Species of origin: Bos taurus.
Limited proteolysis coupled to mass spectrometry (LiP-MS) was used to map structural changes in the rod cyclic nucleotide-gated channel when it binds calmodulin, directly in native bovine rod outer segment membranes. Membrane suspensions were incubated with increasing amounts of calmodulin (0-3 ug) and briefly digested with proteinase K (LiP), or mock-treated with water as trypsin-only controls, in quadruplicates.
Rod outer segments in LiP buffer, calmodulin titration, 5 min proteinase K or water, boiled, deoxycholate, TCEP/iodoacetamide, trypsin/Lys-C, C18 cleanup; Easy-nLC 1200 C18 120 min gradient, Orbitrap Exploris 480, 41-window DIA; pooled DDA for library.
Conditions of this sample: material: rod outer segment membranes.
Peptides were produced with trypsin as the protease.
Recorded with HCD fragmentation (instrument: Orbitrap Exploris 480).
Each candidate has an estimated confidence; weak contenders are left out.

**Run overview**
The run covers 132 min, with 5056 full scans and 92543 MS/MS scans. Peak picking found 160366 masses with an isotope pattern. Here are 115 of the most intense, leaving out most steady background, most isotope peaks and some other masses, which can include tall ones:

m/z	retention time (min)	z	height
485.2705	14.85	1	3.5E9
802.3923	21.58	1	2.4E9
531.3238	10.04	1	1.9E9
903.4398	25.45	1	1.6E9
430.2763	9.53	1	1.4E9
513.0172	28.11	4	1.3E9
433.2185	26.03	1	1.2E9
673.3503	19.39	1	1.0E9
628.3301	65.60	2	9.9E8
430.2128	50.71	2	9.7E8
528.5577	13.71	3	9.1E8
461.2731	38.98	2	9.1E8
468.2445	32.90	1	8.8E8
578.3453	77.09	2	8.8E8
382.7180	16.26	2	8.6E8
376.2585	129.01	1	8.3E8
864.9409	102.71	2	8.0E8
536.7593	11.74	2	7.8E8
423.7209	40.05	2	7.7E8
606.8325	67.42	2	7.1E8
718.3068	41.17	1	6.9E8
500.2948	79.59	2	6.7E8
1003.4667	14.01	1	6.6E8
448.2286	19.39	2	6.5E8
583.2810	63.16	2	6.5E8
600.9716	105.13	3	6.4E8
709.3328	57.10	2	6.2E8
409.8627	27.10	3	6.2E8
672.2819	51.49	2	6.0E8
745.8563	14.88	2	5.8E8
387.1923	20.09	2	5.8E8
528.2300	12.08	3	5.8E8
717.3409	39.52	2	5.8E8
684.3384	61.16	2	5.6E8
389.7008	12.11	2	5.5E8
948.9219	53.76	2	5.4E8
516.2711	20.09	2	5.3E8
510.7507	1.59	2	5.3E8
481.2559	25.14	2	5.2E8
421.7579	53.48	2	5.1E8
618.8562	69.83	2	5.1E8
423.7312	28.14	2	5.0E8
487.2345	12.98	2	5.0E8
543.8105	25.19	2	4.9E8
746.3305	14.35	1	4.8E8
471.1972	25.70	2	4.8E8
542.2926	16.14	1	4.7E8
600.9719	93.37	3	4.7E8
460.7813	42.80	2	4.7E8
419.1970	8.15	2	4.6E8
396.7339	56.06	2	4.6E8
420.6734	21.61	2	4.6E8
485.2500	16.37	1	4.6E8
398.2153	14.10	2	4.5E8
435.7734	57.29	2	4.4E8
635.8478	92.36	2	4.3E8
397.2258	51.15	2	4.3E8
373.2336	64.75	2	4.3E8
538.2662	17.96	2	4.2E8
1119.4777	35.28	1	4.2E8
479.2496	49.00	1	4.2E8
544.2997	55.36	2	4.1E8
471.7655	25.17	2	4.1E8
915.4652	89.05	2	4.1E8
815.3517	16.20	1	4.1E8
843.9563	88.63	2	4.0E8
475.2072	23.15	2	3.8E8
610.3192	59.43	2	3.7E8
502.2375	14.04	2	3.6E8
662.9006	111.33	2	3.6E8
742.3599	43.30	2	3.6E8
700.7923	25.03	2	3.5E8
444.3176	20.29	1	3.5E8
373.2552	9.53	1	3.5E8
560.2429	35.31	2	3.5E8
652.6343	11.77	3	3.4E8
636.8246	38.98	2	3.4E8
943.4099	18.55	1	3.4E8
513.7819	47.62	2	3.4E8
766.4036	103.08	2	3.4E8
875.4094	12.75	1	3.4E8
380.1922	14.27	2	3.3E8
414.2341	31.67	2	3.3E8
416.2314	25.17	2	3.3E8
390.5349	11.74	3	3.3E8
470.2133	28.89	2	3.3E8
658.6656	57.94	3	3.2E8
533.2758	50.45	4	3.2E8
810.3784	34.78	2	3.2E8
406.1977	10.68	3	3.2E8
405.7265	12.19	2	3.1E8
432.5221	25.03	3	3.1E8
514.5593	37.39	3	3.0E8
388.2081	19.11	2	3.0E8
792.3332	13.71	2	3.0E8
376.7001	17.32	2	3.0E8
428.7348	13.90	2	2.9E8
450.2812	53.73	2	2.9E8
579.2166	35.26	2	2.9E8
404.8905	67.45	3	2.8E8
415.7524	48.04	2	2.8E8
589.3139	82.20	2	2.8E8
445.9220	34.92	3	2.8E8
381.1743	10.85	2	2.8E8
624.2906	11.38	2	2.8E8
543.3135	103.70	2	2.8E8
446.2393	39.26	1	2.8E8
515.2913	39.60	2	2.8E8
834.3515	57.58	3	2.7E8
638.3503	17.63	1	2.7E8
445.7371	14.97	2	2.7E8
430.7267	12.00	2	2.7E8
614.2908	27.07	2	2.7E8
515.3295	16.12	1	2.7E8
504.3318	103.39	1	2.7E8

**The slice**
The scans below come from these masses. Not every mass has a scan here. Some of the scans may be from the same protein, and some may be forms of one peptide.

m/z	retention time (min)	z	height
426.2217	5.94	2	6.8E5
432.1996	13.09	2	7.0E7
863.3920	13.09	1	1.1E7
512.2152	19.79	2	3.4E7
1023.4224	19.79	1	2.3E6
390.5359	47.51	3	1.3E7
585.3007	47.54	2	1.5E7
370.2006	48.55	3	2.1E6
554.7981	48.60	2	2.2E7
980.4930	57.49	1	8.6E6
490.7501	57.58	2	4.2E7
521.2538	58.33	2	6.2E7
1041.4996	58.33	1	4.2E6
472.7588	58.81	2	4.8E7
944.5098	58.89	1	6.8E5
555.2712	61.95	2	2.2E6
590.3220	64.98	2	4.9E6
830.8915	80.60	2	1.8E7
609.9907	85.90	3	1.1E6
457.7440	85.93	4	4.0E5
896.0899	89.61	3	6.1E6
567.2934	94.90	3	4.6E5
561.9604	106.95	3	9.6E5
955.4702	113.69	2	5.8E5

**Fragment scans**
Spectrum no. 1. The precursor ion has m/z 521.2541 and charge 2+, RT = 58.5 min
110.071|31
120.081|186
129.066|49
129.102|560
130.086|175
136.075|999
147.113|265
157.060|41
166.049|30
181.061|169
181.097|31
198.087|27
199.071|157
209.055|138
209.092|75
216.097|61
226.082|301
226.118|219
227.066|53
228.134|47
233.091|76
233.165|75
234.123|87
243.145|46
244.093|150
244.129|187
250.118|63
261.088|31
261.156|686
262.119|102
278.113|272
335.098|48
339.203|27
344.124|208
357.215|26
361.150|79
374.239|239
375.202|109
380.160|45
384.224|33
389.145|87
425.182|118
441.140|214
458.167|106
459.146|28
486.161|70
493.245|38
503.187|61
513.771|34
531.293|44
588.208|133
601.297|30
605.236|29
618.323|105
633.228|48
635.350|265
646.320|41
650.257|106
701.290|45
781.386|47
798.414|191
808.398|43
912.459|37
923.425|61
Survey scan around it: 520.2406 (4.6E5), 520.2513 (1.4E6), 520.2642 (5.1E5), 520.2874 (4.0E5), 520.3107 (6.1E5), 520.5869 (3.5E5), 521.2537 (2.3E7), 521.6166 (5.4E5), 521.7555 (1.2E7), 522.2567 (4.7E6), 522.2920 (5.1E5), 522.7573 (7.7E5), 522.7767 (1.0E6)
Peptide: ENYNFLNK (confidence 0.99)
Source protein: Regulator of G-protein signaling 9 (RGS9, O46469)
Annotated peaks: 147.113 is y(1) +K; 261.156 is y(2) +N; 374.239 is y(3) +L; 635.350 is y(5) +NF; 798.414 is y(6) +Y; 912.459 is y(7) +N; 244.093 is b(2) +EN; 129.102 is y(1)-H2O; 130.086 is y(1)-NH3; 243.145 is y(2)-H2O; 244.129 is y(2)-NH3; 357.215 is y(3)-NH3; 618.323 is y(5)-NH3; 781.386 is y(6)-NH3; 226.082 is b(2)-H2O; 227.066 is b(2)-NH3; 389.145 is b(3)-H2O; 503.187 is b(4)-H2O; 650.257 is b(5)-H2O; 216.097 is a(2); 228.134 is int. LN; 234.123 is int. NF-CO; 250.118 is int. NY-CO; 262.119 is int. NF; 278.113 is int. NY; 375.202 is int. NFL; 425.182 is int. YNF; 120.081 is imm(F); 136.075 is imm(Y)

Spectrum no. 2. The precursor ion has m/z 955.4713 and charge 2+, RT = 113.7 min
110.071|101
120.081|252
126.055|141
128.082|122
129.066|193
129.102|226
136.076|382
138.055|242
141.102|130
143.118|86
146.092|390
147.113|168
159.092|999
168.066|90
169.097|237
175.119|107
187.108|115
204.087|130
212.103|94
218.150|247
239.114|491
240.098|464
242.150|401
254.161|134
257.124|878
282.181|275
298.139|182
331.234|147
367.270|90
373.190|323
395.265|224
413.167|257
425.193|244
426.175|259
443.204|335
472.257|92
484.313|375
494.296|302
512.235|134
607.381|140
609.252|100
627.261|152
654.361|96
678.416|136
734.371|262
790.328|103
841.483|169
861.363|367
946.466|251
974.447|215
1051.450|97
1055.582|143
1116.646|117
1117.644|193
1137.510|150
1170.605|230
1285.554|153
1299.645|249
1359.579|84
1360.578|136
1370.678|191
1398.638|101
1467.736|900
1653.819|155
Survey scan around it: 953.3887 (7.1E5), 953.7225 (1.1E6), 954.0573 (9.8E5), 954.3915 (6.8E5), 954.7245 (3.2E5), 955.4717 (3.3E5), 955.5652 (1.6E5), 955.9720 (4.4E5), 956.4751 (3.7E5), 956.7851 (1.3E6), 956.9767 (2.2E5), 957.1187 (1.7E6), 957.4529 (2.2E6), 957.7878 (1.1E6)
Peptide: QQWPAEDVDYAIYLAK (confidence 0.99)
Source protein: Regulator of G-protein signaling 9 (RGS9, O46469)
Annotated peaks: 147.113 is y(1) +K; 218.150 is y(2) +A; 331.234 is y(3) +L; 494.296 is y(4) +Y; 607.381 is y(5) +I; 678.416 is y(6) +A; 841.483 is y(7) +Y; 1055.582 is y(9) +VD; 1170.605 is y(10) +D; 1299.645 is y(11) +E; 1370.678 is y(12) +A; 1467.736 is y(13) +P; 734.371 is y(13)++; 1653.819 is y(14) +W; 257.124 is b(2) +QQ; 443.204 is b(3) +W; 129.102 is y(1)-H2O; 239.114 is b(2)-H2O; 240.098 is b(2)-NH3; 425.193 is b(3)-H2O; 426.175 is b(3)-NH3; 1051.450 is b(9)-H2O; 1285.554 is b(11)-H2O; 1398.638 is b(12)-H2O; 946.466 is prec-H2O++; 141.102 is int. PA-CO; 169.097 is int. PA; 298.139 is int. PAE; 413.167 is int. PAED; 512.235 is int. PAEDV; 627.261 is int. PAEDVD; 136.076 is imm(Y); 159.092 is imm(W)

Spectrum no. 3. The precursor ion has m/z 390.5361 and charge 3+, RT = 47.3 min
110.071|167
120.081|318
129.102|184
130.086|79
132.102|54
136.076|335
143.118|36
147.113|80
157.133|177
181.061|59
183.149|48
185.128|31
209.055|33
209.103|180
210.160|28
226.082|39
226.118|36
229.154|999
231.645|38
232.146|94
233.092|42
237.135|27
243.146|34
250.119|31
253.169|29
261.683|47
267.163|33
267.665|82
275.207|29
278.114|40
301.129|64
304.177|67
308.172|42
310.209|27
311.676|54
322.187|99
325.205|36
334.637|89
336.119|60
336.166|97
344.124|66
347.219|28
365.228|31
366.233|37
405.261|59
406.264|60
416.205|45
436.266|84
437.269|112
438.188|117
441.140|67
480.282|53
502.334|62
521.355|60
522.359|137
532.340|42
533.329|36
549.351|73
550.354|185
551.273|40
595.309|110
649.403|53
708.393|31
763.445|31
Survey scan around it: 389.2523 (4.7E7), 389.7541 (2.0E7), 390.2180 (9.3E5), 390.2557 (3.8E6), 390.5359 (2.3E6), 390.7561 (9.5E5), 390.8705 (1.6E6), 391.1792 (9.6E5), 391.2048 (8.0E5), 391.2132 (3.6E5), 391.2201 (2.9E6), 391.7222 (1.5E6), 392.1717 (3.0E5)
Against scan 1, this peptide measures about 128.09 Da heavier. The peaks in common include that scan's y(1). Moved by the same mass: scan 1's y(3) to 502.334 (y(4) here), y(5) to 763.445 (y(6) here).
Peptide: ENYNFLNKK (confidence 0.99)
Source protein: Regulator of G-protein signaling 9 (RGS9, O46469)
Annotated peaks: 147.113 is y(1) +K; 275.207 is y(2) +K; 502.334 is y(4) +LN; 649.403 is y(5) +F; 325.205 is y(5)++; 763.445 is y(6) +N; 129.102 is y(1)-H2O; 130.086 is y(1)-NH3; 226.082 is b(2)-H2O; 120.081 is imm(F); 136.076 is imm(Y)

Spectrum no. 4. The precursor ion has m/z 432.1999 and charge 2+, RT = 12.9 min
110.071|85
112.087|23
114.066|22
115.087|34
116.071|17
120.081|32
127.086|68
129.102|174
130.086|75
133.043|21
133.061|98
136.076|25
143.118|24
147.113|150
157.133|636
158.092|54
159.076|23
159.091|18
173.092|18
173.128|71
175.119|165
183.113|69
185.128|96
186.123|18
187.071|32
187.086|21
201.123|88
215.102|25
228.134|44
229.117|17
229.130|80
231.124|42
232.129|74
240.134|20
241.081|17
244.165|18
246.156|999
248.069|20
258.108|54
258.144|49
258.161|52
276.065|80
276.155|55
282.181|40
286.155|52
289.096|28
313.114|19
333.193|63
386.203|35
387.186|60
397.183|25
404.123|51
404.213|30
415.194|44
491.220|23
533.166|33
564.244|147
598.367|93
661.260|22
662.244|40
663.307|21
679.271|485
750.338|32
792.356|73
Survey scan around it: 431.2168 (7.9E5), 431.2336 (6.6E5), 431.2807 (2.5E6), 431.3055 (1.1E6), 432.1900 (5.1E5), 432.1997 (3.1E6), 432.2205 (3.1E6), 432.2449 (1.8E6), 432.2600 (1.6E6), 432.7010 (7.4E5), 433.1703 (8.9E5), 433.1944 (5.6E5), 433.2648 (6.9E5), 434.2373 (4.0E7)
Peptide: ALDC(+57.02)QEK (confidence 0.99)
Source protein: Regulator of G-protein signaling 9 (RGS9, O46469)
Annotated peaks: 147.113 is y(1) +K; 276.155 is y(2) +E; 404.213 is y(3) +Q; 564.244 is y(4) +C(+57.02); 679.271 is y(5) +D; 792.356 is y(6) +L; 185.128 is b(2) +AL; 129.102 is y(1)-H2O; 130.086 is y(1)-NH3; 258.144 is y(2)-H2O; 386.203 is y(3)-H2O; 387.186 is y(3)-NH3; 661.260 is y(5)-H2O; 662.244 is y(5)-NH3; 157.133 is a(2); 404.123 is int. DC(+57.02)Q; 533.166 is int. DC(+57.02)QE; 133.043 is imm(C(cam))

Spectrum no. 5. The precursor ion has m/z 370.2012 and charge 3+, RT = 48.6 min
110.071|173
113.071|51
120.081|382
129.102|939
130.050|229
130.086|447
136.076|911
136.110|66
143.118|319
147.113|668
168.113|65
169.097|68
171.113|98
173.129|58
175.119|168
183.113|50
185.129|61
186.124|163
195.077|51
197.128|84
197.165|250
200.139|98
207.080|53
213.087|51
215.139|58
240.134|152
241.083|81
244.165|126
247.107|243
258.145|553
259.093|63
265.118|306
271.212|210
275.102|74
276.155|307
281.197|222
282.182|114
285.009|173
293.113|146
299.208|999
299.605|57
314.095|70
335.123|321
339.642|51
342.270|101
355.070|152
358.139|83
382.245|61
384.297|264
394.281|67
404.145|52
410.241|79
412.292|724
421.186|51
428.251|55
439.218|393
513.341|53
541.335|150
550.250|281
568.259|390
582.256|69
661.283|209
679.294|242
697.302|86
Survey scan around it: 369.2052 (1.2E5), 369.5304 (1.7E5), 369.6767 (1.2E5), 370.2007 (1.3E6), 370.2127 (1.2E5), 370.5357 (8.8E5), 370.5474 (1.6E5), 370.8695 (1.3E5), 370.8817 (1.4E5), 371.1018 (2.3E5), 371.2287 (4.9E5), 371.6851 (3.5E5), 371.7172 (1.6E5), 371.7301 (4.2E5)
Peptide: KGILEEYEK (confidence 0.99)
Source protein: Regulator of G-protein signaling 9 (RGS9, O46469)
Annotated peaks: 147.113 is y(1) +K; 276.155 is y(2) +E; 439.218 is y(3) +Y; 568.259 is y(4) +E; 697.302 is y(5) +E; 186.124 is b(2) +KG; 299.208 is b(3) +I; 412.292 is b(4) +L; 541.335 is b(5) +E; 129.102 is y(1)-H2O; 130.086 is y(1)-NH3; 258.145 is y(2)-H2O; 550.250 is y(4)-H2O; 679.294 is y(5)-H2O; 168.113 is b(2)-H2O; 169.097 is b(2)-NH3; 281.197 is b(3)-H2O; 282.182 is b(3)-NH3; 394.281 is b(4)-H2O; 271.212 is a(3); 384.297 is a(4); 513.341 is a(5); 143.118 is int. GI-CO; 171.113 is int. GI; 241.083 is int. EE-H2O; 259.093 is int. EE; 265.118 is int. EY-CO; 275.102 is int. EY-H2O; 293.113 is int. EY; 136.076 is imm(Y)

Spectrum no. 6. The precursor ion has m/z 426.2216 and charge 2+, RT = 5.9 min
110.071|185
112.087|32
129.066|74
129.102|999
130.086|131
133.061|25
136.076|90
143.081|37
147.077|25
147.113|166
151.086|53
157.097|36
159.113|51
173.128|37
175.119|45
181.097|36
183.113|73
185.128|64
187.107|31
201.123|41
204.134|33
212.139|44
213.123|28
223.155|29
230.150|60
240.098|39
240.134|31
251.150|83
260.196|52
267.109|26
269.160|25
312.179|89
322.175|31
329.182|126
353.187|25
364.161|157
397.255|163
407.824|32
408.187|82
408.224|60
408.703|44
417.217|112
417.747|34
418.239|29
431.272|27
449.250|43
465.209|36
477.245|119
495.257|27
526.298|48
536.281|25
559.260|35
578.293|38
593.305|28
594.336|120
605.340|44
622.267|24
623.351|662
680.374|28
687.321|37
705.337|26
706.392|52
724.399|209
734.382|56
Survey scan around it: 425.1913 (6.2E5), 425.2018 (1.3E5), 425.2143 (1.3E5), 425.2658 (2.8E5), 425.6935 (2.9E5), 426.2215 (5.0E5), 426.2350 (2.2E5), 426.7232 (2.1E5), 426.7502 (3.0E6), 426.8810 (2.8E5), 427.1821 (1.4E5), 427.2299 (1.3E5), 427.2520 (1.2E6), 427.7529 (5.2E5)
Peptide: EQYRAGK (confidence 0.75)
Source protein: Regulator of G-protein signaling 9 (RGS9, O46469), if the peptide is right
Annotated peaks: 147.113 is y(1) +K; 204.134 is y(2) +G; 431.272 is y(4) +RA; 594.336 is y(5) +Y; 705.337 is b(6); 129.102 is y(1)-H2O; 130.086 is y(1)-NH3; 187.107 is y(2)-NH3; 353.187 is y(6)-NH3++; 240.098 is b(2)-H2O; 559.260 is b(4)-H2O; 687.321 is b(6)-H2O; 417.217 is prec-H2O++; 112.087 is imm(R-NH3); 136.076 is imm(Y)
Likely co-fragmented peptide: KTPEHLK, charge 2, m/z 426.75; its peaks: 230.150 is b(2); 260.196 is y(2); 397.255 is y(3); 526.298 is y(4); 593.305 is b(5); 623.351 is y(5); 706.392 is b(6); 724.399 is y(6)

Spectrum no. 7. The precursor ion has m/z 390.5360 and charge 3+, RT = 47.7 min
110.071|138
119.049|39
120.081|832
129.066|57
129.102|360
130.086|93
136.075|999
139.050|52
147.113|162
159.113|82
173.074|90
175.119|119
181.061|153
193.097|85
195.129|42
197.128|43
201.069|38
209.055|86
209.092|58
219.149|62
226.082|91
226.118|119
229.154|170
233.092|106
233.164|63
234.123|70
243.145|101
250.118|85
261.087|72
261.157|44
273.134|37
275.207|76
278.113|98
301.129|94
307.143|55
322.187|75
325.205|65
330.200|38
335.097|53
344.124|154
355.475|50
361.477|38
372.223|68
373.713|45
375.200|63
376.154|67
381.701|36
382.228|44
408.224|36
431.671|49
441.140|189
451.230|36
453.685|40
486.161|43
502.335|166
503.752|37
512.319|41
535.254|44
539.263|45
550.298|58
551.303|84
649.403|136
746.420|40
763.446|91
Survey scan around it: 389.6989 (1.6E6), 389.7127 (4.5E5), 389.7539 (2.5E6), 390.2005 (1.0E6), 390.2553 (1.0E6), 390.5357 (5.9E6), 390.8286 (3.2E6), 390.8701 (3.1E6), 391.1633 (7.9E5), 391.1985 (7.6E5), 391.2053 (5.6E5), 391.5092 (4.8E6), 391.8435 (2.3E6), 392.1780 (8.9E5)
The same precursor as scan 3 and at about the same time. Recurring here: that scan's y(1), y(2), y(4), y(5), y(5)++ and y(6).
Peptide: ENYNFLNKK (confidence 0.99)
Source protein: Regulator of G-protein signaling 9 (RGS9, O46469)
Annotated peaks: 147.113 is y(1) +K; 275.207 is y(2) +K; 195.129 is y(3)++ +N; 502.335 is y(4) +L; 649.403 is y(5) +F; 325.205 is y(5)++; 763.446 is y(6) +N; 382.228 is y(6)++; 129.102 is y(1)-H2O; 130.086 is y(1)-NH3; 372.223 is y(3)-NH3; 746.420 is y(6)-NH3; 373.713 is y(6)-NH3++; 226.082 is b(2)-H2O; 233.164 is int. FL-CO; 243.145 is int. NK; 250.118 is int. NY-CO; 261.157 is int. FL; 278.113 is int. NY; 375.200 is int. NFL; 120.081 is imm(F); 136.075 is imm(Y)

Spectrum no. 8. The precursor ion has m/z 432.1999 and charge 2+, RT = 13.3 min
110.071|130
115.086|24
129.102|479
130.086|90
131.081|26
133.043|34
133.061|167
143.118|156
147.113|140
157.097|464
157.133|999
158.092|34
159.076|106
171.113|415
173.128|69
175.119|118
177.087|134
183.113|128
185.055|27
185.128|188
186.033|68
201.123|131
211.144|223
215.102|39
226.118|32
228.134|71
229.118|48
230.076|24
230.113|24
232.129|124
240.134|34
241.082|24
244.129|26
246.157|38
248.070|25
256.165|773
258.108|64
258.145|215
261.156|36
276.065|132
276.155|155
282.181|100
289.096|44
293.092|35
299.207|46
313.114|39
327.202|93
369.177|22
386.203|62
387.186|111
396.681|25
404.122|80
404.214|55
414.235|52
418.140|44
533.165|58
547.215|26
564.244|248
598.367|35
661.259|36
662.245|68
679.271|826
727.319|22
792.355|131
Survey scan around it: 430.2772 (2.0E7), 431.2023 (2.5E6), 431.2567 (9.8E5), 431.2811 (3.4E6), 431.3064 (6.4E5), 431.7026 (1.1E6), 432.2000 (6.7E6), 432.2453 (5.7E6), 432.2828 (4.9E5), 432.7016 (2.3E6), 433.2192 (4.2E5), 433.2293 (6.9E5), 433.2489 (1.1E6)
Same precursor as scan 4 and at about the same time. The peaks in common include that scan's b(2), y(1), y(2), y(3), y(4), y(5) and y(6).
Peptide: ALDC(+57.02)QEK (confidence 0.99)
Source protein: Regulator of G-protein signaling 9 (RGS9, O46469)
Annotated peaks: 147.113 is y(1) +K; 276.155 is y(2) +E; 404.214 is y(3) +Q; 564.244 is y(4) +C(+57.02); 679.271 is y(5) +D; 792.355 is y(6) +L; 396.681 is y(6)++; 185.128 is b(2) +AL; 129.102 is y(1)-H2O; 130.086 is y(1)-NH3; 258.145 is y(2)-H2O; 386.203 is y(3)-H2O; 387.186 is y(3)-NH3; 547.215 is y(4)-NH3; 661.259 is y(5)-H2O; 662.245 is y(5)-NH3; 157.133 is a(2); 404.122 is int. DC(+57.02)Q; 418.140 is int. C(+57.02)QE; 533.165 is int. DC(+57.02)QE; 133.043 is imm(C(cam))

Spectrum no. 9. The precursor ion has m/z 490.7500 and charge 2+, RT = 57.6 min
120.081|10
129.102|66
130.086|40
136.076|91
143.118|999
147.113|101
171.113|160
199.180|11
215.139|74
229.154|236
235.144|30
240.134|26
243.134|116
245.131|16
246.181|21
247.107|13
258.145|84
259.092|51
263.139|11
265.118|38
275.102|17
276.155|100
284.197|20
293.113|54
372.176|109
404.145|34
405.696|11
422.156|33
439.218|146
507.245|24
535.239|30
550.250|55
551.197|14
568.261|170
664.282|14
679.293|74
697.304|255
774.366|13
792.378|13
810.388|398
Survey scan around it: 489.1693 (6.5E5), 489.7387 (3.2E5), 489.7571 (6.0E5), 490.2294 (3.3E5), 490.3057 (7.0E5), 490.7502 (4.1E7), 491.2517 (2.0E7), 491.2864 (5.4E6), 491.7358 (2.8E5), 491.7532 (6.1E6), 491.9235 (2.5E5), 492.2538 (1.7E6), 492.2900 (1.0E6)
Relative to scan 5, this peptide measures about 128.10 Da lighter. Recurring here: that scan's y(1), y(2), y(3), y(4) and y(5). Moved by the same mass: scan 5's b(3) to 171.113 (b(2) here), b(4) to 284.197 (b(3) here).
Peptide: GILEEYEK (confidence 0.99)
Source protein: Regulator of G-protein signaling 9 (RGS9, O46469)
Annotated peaks: 147.113 is y(1) +K; 276.155 is y(2) +E; 439.218 is y(3) +Y; 568.261 is y(4) +E; 697.304 is y(5) +E; 810.388 is y(6) +L; 405.696 is y(6)++; 171.113 is b(2) +GI; 284.197 is b(3) +L; 129.102 is y(1)-H2O; 130.086 is y(1)-NH3; 258.145 is y(2)-H2O; 550.250 is y(4)-H2O; 679.293 is y(5)-H2O; 792.378 is y(6)-H2O; 143.118 is a(2); 215.139 is int. LE-CO; 243.134 is int. LE; 259.092 is int. EE; 265.118 is int. EY-CO; 275.102 is int. EY-H2O; 293.113 is int. EY; 372.176 is int. LEE; 404.145 is int. EEY-H2O; 422.156 is int. EEY; 535.239 is int. LEEY; 551.197 is int. EEYE; 136.076 is imm(Y)

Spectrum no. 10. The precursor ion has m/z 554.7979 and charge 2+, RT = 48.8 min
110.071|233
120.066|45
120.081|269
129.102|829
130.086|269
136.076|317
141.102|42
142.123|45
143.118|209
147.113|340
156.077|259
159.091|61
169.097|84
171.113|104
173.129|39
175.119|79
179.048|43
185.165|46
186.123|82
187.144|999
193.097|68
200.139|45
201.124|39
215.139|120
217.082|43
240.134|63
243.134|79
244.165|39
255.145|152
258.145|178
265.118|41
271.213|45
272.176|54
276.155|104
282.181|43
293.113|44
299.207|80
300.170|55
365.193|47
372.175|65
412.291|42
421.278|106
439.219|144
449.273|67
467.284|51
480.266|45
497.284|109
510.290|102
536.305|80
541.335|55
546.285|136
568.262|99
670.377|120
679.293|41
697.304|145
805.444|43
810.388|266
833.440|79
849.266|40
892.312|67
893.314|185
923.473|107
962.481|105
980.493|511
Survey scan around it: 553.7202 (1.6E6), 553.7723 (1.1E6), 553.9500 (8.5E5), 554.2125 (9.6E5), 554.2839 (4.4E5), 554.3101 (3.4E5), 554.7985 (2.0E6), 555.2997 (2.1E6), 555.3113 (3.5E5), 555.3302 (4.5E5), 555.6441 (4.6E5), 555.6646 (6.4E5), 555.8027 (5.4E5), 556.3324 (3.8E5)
The same neutral mass as scan 5, in a different charge state and at about the same time. Shared peaks include scan 5's b(3), b(4), b(5), y(1), y(2), y(3), y(4) and y(5).
Peptide: KGILEEYEK (confidence 0.99)
Source protein: Regulator of G-protein signaling 9 (RGS9, O46469)
Annotated peaks: 147.113 is y(1) +K; 276.155 is y(2) +E; 439.219 is y(3) +Y; 568.262 is y(4) +E; 697.304 is y(5) +E; 810.388 is y(6) +L; 923.473 is y(7) +I; 980.493 is y(8) +G; 186.123 is b(2) +KG; 299.207 is b(3) +I; 412.291 is b(4) +L; 541.335 is b(5) +E; 670.377 is b(6) +E; 833.440 is b(7) +Y; 962.481 is b(8) +E; 129.102 is y(1)-H2O; 130.086 is y(1)-NH3; 258.145 is y(2)-H2O; 679.293 is y(5)-H2O; 169.097 is b(2)-NH3; 282.181 is b(3)-NH3; 271.213 is a(3); 805.444 is a(7); 546.285 is prec-NH3++; 372.175 is int. LEE; 136.076 is imm(Y)

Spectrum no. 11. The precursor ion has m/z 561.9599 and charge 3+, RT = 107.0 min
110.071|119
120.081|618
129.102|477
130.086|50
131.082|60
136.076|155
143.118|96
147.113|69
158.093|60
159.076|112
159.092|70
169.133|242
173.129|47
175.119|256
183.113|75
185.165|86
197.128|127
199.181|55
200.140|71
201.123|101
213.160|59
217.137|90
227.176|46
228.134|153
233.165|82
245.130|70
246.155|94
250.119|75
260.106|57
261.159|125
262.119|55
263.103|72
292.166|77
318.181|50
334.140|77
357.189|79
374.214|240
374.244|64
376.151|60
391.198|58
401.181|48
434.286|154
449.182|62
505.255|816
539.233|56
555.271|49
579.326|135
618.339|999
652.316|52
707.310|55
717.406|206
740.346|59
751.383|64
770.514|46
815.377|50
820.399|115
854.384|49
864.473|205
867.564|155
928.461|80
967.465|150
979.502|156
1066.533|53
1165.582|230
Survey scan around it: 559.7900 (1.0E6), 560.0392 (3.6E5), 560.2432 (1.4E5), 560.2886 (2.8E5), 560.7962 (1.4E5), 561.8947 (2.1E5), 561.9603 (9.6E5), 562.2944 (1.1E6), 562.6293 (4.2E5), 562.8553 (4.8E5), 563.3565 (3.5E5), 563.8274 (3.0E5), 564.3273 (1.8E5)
Peptide: INYKWDFVIMQAR (confidence 0.99)
Source protein: Regulator of G-protein signaling 9 (RGS9, O46469)
Annotated peaks: 175.119 is y(1) +R; 246.155 is y(2) +A; 374.214 is y(3) +Q; 505.255 is y(4) +M; 618.339 is y(5) +I; 717.406 is y(6) +V; 864.473 is y(7) +F; 979.502 is y(8) +D; 1165.582 is y(9) +W; 228.134 is b(2) +IN; 391.198 is b(3) +Y; 820.399 is b(6) +KWD; 967.465 is b(7) +F; 1066.533 is b(8) +V; 158.093 is y(1)-NH3; 357.189 is y(3)-NH3; 200.140 is a(2); 185.165 is int. VI-CO; 213.160 is int. VI; 217.137 is int. IM-CO; 245.130 is int. IM; 260.106 is int. MQ; 263.103 is int. DF; 292.166 is int. YK; 449.182 is int. WDF; 120.081 is imm(F); 136.076 is imm(Y); 159.092 is imm(W)

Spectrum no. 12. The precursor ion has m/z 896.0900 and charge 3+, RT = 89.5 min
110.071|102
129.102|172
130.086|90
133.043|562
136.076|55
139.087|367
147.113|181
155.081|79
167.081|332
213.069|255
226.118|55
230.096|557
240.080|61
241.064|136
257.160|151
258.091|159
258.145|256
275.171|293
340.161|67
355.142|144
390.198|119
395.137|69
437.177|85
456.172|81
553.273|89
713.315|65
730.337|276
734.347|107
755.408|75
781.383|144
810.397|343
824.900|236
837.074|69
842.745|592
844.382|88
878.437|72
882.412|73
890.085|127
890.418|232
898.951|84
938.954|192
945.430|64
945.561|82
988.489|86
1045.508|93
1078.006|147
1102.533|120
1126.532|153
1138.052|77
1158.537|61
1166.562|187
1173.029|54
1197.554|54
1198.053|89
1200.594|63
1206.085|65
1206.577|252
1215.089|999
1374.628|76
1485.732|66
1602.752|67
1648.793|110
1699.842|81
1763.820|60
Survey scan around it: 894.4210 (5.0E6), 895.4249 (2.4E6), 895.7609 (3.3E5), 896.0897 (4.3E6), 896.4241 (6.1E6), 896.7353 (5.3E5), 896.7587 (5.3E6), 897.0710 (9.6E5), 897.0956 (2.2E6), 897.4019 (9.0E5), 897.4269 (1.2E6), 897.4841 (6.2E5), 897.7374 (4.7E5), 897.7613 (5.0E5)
Peptide: C(+57.02)PPGANNVLDYGLDRVTNPNEDQK (confidence 0.99)
Source protein: Regulator of G-protein signaling 9 (RGS9, O46469)
Annotated peaks: 147.113 is y(1) +K; 275.171 is y(2) +Q; 390.198 is y(3) +D; 730.337 is y(6) +PNE; 844.382 is y(7) +N; 945.430 is y(8) +T; 1200.594 is y(10) +RV; 1485.732 is y(13) +GLD; 1648.793 is y(14) +Y; 824.900 is y(14)++; 1763.820 is y(15) +D; 882.412 is y(15)++; 938.954 is y(16)++ +L; 988.489 is y(17)++ +V; 1045.508 is y(18)++ +N; 1102.533 is y(19)++ +N; 1138.052 is y(20)++ +A; 1166.562 is y(21)++ +G; 1215.089 is y(22)++ +P; 810.397 is y(22)+++; 842.745 is y(23)+++ +P; 258.091 is b(2) +C(+57.02)P; 355.142 is b(3) +P; 129.102 is y(1)-H2O; 130.086 is y(1)-NH3; 257.160 is y(2)-H2O; 258.145 is y(2)-NH3; 713.315 is y(6)-NH3; 1206.085 is y(22)-H2O++; 1206.577 is y(22)-NH3++; 240.080 is b(2)-H2O; 133.043 is a(1); 230.096 is a(2); 890.085 is prec-H2O+++; 890.418 is prec-NH3+++; 155.081 is int. PG; 226.118 is int. PGA; 340.161 is int. PGAN; 456.172 is int. PNED; 553.273 is int. PGANNV; 136.076 is imm(Y)

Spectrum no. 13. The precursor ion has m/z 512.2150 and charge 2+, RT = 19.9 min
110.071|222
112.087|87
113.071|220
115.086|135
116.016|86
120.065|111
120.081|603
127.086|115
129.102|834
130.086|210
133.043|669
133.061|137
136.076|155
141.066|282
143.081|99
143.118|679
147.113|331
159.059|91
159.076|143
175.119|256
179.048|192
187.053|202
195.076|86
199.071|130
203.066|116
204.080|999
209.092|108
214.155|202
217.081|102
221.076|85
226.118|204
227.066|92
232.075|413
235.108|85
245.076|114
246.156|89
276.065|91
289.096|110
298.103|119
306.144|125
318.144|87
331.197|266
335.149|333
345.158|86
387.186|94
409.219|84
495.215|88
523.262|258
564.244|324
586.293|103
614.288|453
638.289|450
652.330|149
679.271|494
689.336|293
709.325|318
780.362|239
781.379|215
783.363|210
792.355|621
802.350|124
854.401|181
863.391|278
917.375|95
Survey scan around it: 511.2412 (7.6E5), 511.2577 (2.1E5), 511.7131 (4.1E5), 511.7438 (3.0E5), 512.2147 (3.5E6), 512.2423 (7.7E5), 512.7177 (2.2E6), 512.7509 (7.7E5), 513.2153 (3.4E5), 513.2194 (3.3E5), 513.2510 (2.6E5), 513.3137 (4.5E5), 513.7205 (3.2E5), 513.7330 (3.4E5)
Against scan 4, this peptide measures about 160.03 Da heavier. Shared peaks include that scan's y(1), y(4), y(5) and y(6). Moved by the same mass: that scan's b(2) to 345.158 (b(3) here).
Peptide: C(+57.02)ALDC(+57.02)QEK (confidence 0.99)
Source protein: Regulator of G-protein signaling 9 (RGS9, O46469)
Annotated peaks: 147.113 is y(1) +K; 564.244 is y(4) +C(+57.02)QE; 679.271 is y(5) +D; 792.355 is y(6) +L; 863.391 is y(7) +A; 232.075 is b(2) +C(+57.02)A; 345.158 is b(3) +L; 129.102 is y(1)-H2O; 130.086 is y(1)-NH3; 387.186 is y(3)-NH3; 133.043 is a(1); 204.080 is a(2)

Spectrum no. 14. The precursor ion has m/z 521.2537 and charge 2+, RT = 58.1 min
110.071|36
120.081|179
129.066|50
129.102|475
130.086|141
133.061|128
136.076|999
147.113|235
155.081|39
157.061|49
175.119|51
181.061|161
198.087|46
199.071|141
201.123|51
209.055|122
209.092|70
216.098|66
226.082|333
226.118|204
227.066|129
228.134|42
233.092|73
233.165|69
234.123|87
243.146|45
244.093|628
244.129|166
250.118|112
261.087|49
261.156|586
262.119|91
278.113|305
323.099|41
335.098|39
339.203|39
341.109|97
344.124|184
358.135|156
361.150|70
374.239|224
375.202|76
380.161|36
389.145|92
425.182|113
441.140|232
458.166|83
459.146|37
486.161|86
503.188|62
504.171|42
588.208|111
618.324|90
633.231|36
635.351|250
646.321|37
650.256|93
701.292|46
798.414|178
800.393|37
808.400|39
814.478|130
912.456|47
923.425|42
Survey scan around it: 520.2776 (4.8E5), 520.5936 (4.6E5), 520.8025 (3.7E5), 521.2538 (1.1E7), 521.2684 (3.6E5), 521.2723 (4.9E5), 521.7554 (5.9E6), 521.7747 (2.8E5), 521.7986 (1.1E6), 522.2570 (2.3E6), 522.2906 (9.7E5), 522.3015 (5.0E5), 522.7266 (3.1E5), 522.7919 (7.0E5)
The same precursor as scan 1 and at about the same time. Recurring here: scan 1's b(2), y(1), y(2), y(3), y(5), y(6) and y(7).
Peptide: ENYNFLNK (confidence 0.99)
Source protein: Regulator of G-protein signaling 9 (RGS9, O46469)
Annotated peaks: 147.113 is y(1) +K; 261.156 is y(2) +N; 374.239 is y(3) +L; 635.351 is y(5) +NF; 798.414 is y(6) +Y; 912.456 is y(7) +N; 244.093 is b(2) +EN; 129.102 is y(1)-H2O; 130.086 is y(1)-NH3; 243.146 is y(2)-H2O; 244.129 is y(2)-NH3; 618.324 is y(5)-NH3; 226.082 is b(2)-H2O; 227.066 is b(2)-NH3; 389.145 is b(3)-H2O; 503.188 is b(4)-H2O; 504.171 is b(4)-NH3; 650.256 is b(5)-H2O; 216.098 is a(2); 228.134 is int. LN; 234.123 is int. NF-CO; 250.118 is int. NY-CO; 262.119 is int. NF; 278.113 is int. NY; 375.202 is int. NFL; 425.182 is int. YNF; 120.081 is imm(F); 136.076 is imm(Y)

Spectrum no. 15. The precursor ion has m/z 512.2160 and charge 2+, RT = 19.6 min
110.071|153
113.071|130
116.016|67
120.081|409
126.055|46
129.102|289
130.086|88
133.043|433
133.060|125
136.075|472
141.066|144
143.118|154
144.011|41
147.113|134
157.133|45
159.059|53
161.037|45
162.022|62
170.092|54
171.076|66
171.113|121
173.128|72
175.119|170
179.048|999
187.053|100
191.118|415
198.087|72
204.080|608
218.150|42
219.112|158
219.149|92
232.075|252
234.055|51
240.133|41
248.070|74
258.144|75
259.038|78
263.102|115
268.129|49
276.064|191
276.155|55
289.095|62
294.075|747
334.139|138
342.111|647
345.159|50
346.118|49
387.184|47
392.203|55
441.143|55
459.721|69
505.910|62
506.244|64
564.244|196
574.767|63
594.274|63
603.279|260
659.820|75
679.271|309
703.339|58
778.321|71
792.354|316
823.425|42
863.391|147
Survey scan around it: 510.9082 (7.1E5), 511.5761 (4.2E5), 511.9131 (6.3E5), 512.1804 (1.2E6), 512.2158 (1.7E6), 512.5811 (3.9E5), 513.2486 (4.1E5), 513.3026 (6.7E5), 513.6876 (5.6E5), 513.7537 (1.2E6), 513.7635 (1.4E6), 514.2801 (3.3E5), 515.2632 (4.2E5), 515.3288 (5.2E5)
Same precursor as scan 13 and at about the same time. Recurring here: scan 13's b(2), b(3), y(1), y(4), y(5), y(6) and y(7).
Peptide: C(+57.02)ALDC(+57.02)QEK (confidence 0.99)
Source protein: Regulator of G-protein signaling 9 (RGS9, O46469)
Annotated peaks: 147.113 is y(1) +K; 276.155 is y(2) +E; 564.244 is y(4) +C(+57.02)Q; 679.271 is y(5) +D; 792.354 is y(6) +L; 863.391 is y(7) +A; 232.075 is b(2) +C(+57.02)A; 345.159 is b(3) +L; 129.102 is y(1)-H2O; 130.086 is y(1)-NH3; 258.144 is y(2)-H2O; 387.184 is y(3)-NH3; 133.043 is a(1); 204.080 is a(2)

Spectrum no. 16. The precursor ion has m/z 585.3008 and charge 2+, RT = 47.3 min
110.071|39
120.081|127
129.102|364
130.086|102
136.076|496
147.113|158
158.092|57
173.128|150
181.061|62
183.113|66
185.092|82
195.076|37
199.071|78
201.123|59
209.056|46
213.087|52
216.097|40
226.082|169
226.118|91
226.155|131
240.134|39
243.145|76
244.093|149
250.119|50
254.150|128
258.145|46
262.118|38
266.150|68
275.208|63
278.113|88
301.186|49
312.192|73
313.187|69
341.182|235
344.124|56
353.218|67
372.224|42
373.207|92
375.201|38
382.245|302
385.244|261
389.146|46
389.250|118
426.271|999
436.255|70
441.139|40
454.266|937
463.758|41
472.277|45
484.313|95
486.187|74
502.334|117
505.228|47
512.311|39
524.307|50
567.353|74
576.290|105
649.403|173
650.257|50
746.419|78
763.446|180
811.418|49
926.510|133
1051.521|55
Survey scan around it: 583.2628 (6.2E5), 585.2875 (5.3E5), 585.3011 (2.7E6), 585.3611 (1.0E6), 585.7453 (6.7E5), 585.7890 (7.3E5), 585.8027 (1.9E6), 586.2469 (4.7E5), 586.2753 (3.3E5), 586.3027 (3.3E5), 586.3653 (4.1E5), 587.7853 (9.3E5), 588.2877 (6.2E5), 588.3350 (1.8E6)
The same neutral mass as scan 3, at another charge and at about the same time. The peaks in common include scan 3's y(1), y(2), y(4), y(5) and y(6).
Peptide: ENYNFLNKK (confidence 0.99)
Source protein: Regulator of G-protein signaling 9 (RGS9, O46469)
Annotated peaks: 147.113 is y(1) +K; 275.208 is y(2) +K; 389.250 is y(3) +N; 502.334 is y(4) +L; 649.403 is y(5) +F; 763.446 is y(6) +N; 926.510 is y(7) +Y; 463.758 is y(7)++; 244.093 is b(2) +EN; 129.102 is y(1)-H2O; 130.086 is y(1)-NH3; 372.224 is y(3)-NH3; 746.419 is y(6)-NH3; 226.082 is b(2)-H2O; 389.146 is b(3)-H2O; 650.257 is b(5)-H2O; 216.097 is a(2); 576.290 is prec-H2O++; 375.201 is int. NFL; 120.081 is imm(F); 136.076 is imm(Y)

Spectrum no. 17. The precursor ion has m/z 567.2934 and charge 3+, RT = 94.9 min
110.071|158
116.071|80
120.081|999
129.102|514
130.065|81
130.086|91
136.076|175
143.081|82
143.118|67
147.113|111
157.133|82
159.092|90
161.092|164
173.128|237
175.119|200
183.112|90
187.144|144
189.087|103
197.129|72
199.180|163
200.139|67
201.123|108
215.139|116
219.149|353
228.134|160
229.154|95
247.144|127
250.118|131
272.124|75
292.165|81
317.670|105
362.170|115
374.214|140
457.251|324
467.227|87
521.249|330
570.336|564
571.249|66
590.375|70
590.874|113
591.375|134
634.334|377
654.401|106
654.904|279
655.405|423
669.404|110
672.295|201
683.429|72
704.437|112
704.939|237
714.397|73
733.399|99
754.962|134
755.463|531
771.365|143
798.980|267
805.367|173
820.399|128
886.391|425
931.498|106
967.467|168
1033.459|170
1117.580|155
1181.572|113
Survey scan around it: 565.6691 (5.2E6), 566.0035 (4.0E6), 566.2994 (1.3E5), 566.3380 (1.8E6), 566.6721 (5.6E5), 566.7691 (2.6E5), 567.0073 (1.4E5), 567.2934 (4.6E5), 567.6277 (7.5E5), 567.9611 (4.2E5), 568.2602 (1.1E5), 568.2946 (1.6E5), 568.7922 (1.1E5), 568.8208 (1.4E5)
Against scan 11, the neutral mass is about 16.00 Da heavier. Recurring here: scan 11's b(2), b(6), b(7), y(1) and y(3). Moved by the same mass: scan 11's y(4) to 521.249, y(5) to 634.334, y(6) to 733.399, y(9) to 1181.572.
Peptide: INYKWDFVIM(+15.99)QAR (confidence 0.99)
Source protein: Regulator of G-protein signaling 9 (RGS9, O46469)
Annotated peaks: 175.119 is y(1) +R; 374.214 is y(3) +QA; 521.249 is y(4) +M(+15.99); 634.334 is y(5) +I; 317.670 is y(5)++; 733.399 is y(6) +V; 1181.572 is y(9) +WDF; 228.134 is b(2) +IN; 820.399 is b(6); 967.467 is b(7) +F; 457.251 is y(4)-CH4SO; 570.336 is y(5)-CH4SO; 669.404 is y(6)-CH4SO; 931.498 is y(8)-CH4SO; 1117.580 is y(9)-CH4SO; 200.139 is a(2); 362.170 is int. DFV; 120.081 is imm(F); 136.076 is imm(Y); 159.092 is imm(W)

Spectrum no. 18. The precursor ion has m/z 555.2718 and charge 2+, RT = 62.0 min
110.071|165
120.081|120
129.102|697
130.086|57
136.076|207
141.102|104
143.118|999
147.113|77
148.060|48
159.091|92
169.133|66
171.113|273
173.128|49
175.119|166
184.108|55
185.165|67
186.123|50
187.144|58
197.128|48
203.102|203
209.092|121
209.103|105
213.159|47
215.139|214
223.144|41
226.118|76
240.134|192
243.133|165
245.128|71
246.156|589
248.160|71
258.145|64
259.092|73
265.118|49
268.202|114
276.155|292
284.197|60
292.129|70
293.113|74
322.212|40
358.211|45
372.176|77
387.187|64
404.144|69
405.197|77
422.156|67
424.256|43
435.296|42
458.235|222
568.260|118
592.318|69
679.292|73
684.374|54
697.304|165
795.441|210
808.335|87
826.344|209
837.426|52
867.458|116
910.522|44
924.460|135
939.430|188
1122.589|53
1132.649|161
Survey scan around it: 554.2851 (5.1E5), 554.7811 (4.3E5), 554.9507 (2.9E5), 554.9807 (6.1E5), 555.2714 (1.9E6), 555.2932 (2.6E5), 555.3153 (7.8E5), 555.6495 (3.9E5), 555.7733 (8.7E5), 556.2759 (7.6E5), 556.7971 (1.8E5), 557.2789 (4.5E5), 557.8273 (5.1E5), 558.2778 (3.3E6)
Compared with scan 9, this peptide measures about 129.04 Da heavier. Shared peaks include scan 9's b(2) and b(3). Moved by the same mass: scan 9's y(1) to 276.155 (y(2) here), y(2) to 405.197 (y(3) here), y(3) to 568.260 (y(4) here), y(4) to 697.304 (y(5) here), y(5) to 826.344 (y(6) here).
Peptide: GILEEYEKE (confidence 0.99)
Source protein: Regulator of G-protein signaling 9 (RGS9, O46469)
Annotated peaks: 148.060 is y(1) +E; 276.155 is y(2) +K; 405.197 is y(3) +E; 568.260 is y(4) +Y; 697.304 is y(5) +E; 826.344 is y(6) +E; 939.430 is y(7) +L; 171.113 is b(2) +GI; 284.197 is b(3) +L; 258.145 is y(2)-H2O; 387.187 is y(3)-H2O; 679.292 is y(5)-H2O; 808.335 is y(6)-H2O; 143.118 is a(2); 372.176 is int. LEE; 404.144 is int. EEY-H2O; 422.156 is int. EEY; 136.076 is imm(Y)

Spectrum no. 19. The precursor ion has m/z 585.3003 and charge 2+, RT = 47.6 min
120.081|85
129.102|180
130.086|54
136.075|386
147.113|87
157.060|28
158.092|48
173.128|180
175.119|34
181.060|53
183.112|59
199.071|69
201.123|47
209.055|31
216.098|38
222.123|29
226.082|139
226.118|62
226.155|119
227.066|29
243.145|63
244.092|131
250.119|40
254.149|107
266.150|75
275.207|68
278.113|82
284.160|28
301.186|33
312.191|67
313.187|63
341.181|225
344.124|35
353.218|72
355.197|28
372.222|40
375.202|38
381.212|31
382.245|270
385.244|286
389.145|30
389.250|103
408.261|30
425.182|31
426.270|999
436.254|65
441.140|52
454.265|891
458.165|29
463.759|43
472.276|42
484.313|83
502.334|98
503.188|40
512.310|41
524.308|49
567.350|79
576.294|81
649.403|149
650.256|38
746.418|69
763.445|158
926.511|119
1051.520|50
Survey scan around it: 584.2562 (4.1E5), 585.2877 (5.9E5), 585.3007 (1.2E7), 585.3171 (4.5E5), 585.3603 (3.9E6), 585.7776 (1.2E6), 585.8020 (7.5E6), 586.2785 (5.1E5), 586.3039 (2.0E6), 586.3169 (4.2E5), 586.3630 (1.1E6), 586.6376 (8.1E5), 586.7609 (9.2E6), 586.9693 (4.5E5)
The same neutral mass as scan 7, in a different charge state and at about the same time. Shared peaks include that scan's y(1), y(2), y(4), y(5) and y(6).
Peptide: ENYNFLNKK (confidence 0.99)
Source protein: Regulator of G-protein signaling 9 (RGS9, O46469)
Annotated peaks: 147.113 is y(1) +K; 275.207 is y(2) +K; 389.250 is y(3) +N; 502.334 is y(4) +L; 649.403 is y(5) +F; 763.445 is y(6) +N; 926.511 is y(7) +Y; 463.759 is y(7)++; 244.092 is b(2) +EN; 129.102 is y(1)-H2O; 130.086 is y(1)-NH3; 372.222 is y(3)-NH3; 746.418 is y(6)-NH3; 226.082 is b(2)-H2O; 227.066 is b(2)-NH3; 389.145 is b(3)-H2O; 503.188 is b(4)-H2O; 650.256 is b(5)-H2O; 216.098 is a(2); 576.294 is prec-H2O++; 375.202 is int. NFL; 425.182 is int. YNF; 120.081 is imm(F); 136.075 is imm(Y)

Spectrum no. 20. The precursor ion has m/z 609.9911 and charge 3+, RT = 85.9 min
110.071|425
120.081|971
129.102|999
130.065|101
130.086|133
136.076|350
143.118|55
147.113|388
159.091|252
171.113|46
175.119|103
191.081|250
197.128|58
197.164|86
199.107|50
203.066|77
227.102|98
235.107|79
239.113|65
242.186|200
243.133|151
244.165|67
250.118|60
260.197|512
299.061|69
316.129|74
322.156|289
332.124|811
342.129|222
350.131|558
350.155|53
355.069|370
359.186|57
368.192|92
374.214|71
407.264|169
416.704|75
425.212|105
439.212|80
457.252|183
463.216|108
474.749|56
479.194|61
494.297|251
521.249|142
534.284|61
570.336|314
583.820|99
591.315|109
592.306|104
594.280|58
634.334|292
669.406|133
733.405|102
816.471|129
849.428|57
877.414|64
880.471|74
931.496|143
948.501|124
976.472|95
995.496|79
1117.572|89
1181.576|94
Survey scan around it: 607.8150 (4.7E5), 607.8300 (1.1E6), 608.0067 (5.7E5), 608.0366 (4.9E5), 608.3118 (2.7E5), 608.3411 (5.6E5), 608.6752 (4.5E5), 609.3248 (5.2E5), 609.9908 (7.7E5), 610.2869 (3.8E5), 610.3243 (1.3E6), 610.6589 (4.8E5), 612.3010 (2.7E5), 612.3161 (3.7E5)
Compared with scan 17, this peptide measures about 128.09 Da heavier. Shared peaks include that scan's y(1), y(3), y(4), y(5), y(6) and y(9). Shifted by that mass: scan 17's b(6) to 948.501 (b(7) here).
Peptide: KINYKWDFVIM(+15.99)QAR (confidence 0.99)
Source protein: Regulator of G-protein signaling 9 (RGS9, O46469)
Annotated peaks: 175.119 is y(1) +R; 374.214 is y(3) +QA; 521.249 is y(4) +M(+15.99); 634.334 is y(5) +I; 733.405 is y(6) +V; 880.471 is y(7) +F; 995.496 is y(8) +D; 1181.576 is y(9) +W; 242.186 is b(2) +KI; 948.501 is b(7); 474.749 is b(7)++; 457.252 is y(4)-CH4SO; 570.336 is y(5)-CH4SO; 669.406 is y(6)-CH4SO; 816.471 is y(7)-CH4SO; 931.496 is y(8)-CH4SO; 1117.572 is y(9)-CH4SO; 120.081 is imm(F); 136.076 is imm(Y); 159.091 is imm(W)

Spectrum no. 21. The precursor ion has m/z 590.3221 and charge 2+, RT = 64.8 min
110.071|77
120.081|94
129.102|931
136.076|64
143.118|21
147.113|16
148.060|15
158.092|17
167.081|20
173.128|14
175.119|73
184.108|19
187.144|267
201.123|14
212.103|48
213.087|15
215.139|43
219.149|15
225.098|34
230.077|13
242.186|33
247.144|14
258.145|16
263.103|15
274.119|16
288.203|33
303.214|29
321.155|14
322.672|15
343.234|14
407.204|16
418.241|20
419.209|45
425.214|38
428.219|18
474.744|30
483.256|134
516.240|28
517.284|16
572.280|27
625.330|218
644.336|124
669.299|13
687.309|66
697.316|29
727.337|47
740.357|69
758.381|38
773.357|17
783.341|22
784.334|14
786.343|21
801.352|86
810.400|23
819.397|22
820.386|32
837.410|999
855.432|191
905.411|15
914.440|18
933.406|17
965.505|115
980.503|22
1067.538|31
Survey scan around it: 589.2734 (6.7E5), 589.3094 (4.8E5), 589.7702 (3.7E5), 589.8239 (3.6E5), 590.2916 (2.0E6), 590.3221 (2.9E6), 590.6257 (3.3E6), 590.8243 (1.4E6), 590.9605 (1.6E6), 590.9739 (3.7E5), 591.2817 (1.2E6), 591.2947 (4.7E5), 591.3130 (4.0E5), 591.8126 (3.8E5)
Peptide: TLKPDSSLYR (confidence 0.98)
Source protein: Regulator of G-protein signaling 9 (RGS9, O46469)
Annotated peaks: 175.119 is y(1) +R; 625.330 is y(5); 740.357 is y(6) +D; 837.410 is y(7) +P; 419.209 is y(7)++; 965.505 is y(8) +K; 483.256 is y(8)++; 215.139 is b(2) +TL; 343.234 is b(3) +K; 158.092 is y(1)-NH3; 321.155 is y(2)-NH3; 819.397 is y(7)-H2O; 820.386 is y(7)-NH3; 474.744 is y(8)-NH3++; 187.144 is a(2); 173.128 is int. SL-CO; 201.123 is int. SL; 213.087 is int. PD; 242.186 is int. LK; 136.076 is imm(Y)

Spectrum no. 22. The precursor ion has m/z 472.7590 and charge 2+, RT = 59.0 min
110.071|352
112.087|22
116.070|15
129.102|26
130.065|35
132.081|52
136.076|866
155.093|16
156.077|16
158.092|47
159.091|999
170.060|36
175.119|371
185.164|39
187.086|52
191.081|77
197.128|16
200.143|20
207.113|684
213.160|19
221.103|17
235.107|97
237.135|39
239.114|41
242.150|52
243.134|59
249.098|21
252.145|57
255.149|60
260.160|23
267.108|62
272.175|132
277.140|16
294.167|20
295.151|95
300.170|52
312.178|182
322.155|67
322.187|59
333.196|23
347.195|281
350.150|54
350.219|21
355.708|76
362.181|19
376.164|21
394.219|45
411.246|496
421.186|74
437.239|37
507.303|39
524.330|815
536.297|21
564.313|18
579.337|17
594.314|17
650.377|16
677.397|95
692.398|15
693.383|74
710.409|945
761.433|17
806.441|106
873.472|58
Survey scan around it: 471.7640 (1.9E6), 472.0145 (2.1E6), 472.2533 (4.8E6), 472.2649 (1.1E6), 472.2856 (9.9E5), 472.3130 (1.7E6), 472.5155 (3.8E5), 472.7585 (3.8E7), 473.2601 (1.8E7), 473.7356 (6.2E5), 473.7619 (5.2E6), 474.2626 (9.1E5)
Peptide: AYWLVHR (confidence 0.99)
Source protein: Regulator of G-protein signaling 9 (RGS9, O46469)
Annotated peaks: 175.119 is y(1) +R; 312.178 is y(2) +H; 411.246 is y(3) +V; 524.330 is y(4) +L; 710.409 is y(5) +W; 355.708 is y(5)++; 873.472 is y(6) +Y; 437.239 is y(6)++; 235.107 is b(2) +AY; 421.186 is b(3) +W; 158.092 is y(1)-NH3; 294.167 is y(2)-H2O; 295.151 is y(2)-NH3; 394.219 is y(3)-NH3; 507.303 is y(4)-NH3; 693.383 is y(5)-NH3; 347.195 is y(5)-NH3++; 207.113 is a(2); 185.164 is int. LV-CO; 213.160 is int. LV; 237.135 is int. VH; 272.175 is int. WL-CO; 300.170 is int. WL; 322.155 is int. YW-CO; 350.150 is int. YW; 350.219 is int. LVH; 536.297 is int. WLVH; 110.071 is imm(H); 112.087 is imm(R-NH3); 136.076 is imm(Y); 159.091 is imm(W)

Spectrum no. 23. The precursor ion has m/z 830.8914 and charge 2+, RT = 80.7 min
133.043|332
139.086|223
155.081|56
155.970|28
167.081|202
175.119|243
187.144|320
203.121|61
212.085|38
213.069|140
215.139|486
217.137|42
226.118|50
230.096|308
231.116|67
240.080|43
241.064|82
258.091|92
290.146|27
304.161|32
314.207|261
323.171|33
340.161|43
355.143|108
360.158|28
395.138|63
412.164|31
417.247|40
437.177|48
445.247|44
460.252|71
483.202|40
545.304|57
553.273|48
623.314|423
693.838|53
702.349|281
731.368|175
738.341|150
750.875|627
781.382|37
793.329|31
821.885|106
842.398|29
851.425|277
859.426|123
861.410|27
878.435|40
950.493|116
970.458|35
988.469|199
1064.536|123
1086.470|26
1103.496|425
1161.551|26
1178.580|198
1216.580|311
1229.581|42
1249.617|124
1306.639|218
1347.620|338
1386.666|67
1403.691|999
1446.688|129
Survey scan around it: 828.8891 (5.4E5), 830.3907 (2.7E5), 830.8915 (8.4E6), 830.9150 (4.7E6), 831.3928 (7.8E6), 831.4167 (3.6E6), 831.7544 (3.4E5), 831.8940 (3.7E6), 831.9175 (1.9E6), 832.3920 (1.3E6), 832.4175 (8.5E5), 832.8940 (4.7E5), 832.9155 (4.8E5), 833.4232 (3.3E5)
Against scan 12, the neutral mass is about 1025.48 Da lighter. The peaks in common include that scan's b(2) and b(3). Moved by the same mass, divided by the ion's charge: that scan's y(10) to 175.119 (y(1) here), y(13) to 460.252 (y(4) here), y(14) to 623.314 (y(5) here), y(15) to 738.341 (y(6) here), y(22)++ to 702.349 (y(13)++ here).
Peptide: C(+57.02)PPGANNVLDYGLDR (confidence 0.99)
Source protein: Regulator of G-protein signaling 9 (RGS9, O46469)
Annotated peaks: 175.119 is y(1) +R; 290.146 is y(2) +D; 460.252 is y(4) +GL; 623.314 is y(5) +Y; 738.341 is y(6) +D; 851.425 is y(7) +L; 950.493 is y(8) +V; 1064.536 is y(9) +N; 1178.580 is y(10) +N; 1249.617 is y(11) +A; 1306.639 is y(12) +G; 1403.691 is y(13) +P; 702.349 is y(13)++; 750.875 is y(14)++ +P; 258.091 is b(2) +C(+57.02)P; 355.143 is b(3) +P; 412.164 is b(4) +G; 483.202 is b(5) +A; 1161.551 is y(10)-NH3; 1386.666 is y(13)-NH3; 693.838 is y(13)-NH3++; 240.080 is b(2)-H2O; 793.329 is b(8)-NH3; 133.043 is a(1); 230.096 is a(2); 821.885 is prec-H2O++; 155.081 is int. PG; 226.118 is int. PGA; 323.171 is int. PPGA; 340.161 is int. PGAN; 553.273 is int. PGANNV
Likely co-fragmented peptide: TLVMLDEQGEQLER, charge 2, m/z 830.91; its peaks: 215.139 is b(2); 304.161 is y(2); 314.207 is b(3); 417.247 is y(3); 445.247 is b(4); 545.304 is y(4); 731.368 is y(6); 859.426 is y(7); 988.469 is y(8); 1103.496 is y(9); 1216.580 is y(10); 1347.620 is y(11); 1446.688 is y(12)

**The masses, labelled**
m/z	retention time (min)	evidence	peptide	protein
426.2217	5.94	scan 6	EQYRAGK (uncertain)	RGS9, if the peptide is right
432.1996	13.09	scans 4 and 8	ALDC(+57.02)QEK	RGS9
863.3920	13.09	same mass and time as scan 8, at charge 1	ALDC(+57.02)QEK	RGS9
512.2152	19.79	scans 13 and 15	C(+57.02)ALDC(+57.02)QEK	RGS9
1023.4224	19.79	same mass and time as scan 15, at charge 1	C(+57.02)ALDC(+57.02)QEK	RGS9
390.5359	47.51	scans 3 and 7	ENYNFLNKK	RGS9
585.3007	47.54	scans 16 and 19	ENYNFLNKK	RGS9
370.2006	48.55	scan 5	KGILEEYEK	RGS9
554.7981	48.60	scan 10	KGILEEYEK	RGS9
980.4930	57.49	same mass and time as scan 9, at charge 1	GILEEYEK	RGS9
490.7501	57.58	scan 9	GILEEYEK	RGS9
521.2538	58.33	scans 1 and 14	ENYNFLNK	RGS9
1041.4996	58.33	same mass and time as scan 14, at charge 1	ENYNFLNK	RGS9
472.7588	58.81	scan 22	AYWLVHR	RGS9
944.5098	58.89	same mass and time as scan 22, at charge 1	AYWLVHR	RGS9
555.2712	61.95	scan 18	GILEEYEKE	RGS9
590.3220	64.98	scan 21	TLKPDSSLYR	RGS9
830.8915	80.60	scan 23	C(+57.02)PPGANNVLDYGLDR	RGS9
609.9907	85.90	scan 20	KINYKWDFVIM(+15.99)QAR	RGS9
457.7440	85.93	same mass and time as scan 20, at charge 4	KINYKWDFVIM(+15.99)QAR	RGS9
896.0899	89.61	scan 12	C(+57.02)PPGANNVLDYGLDRVTNPNEDQK	RGS9
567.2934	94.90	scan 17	INYKWDFVIM(+15.99)QAR	RGS9
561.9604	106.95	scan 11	INYKWDFVIMQAR	RGS9
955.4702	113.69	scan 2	QQWPAEDVDYAIYLAK	RGS9

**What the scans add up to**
- Scans 1, 2, 3, 4, 5, 7, 8, 9, 10, 11, 12, 13, 14, 15, 16, 17, 18, 19, 20, 21, 22 and 23: 14 peptides of Regulator of G-protein signaling 9 (RGS9, O46469). These scans cover residues 93-102, 112-127, 133-163 and 178-216 of its 484 residues. Scan 6 may belong here too.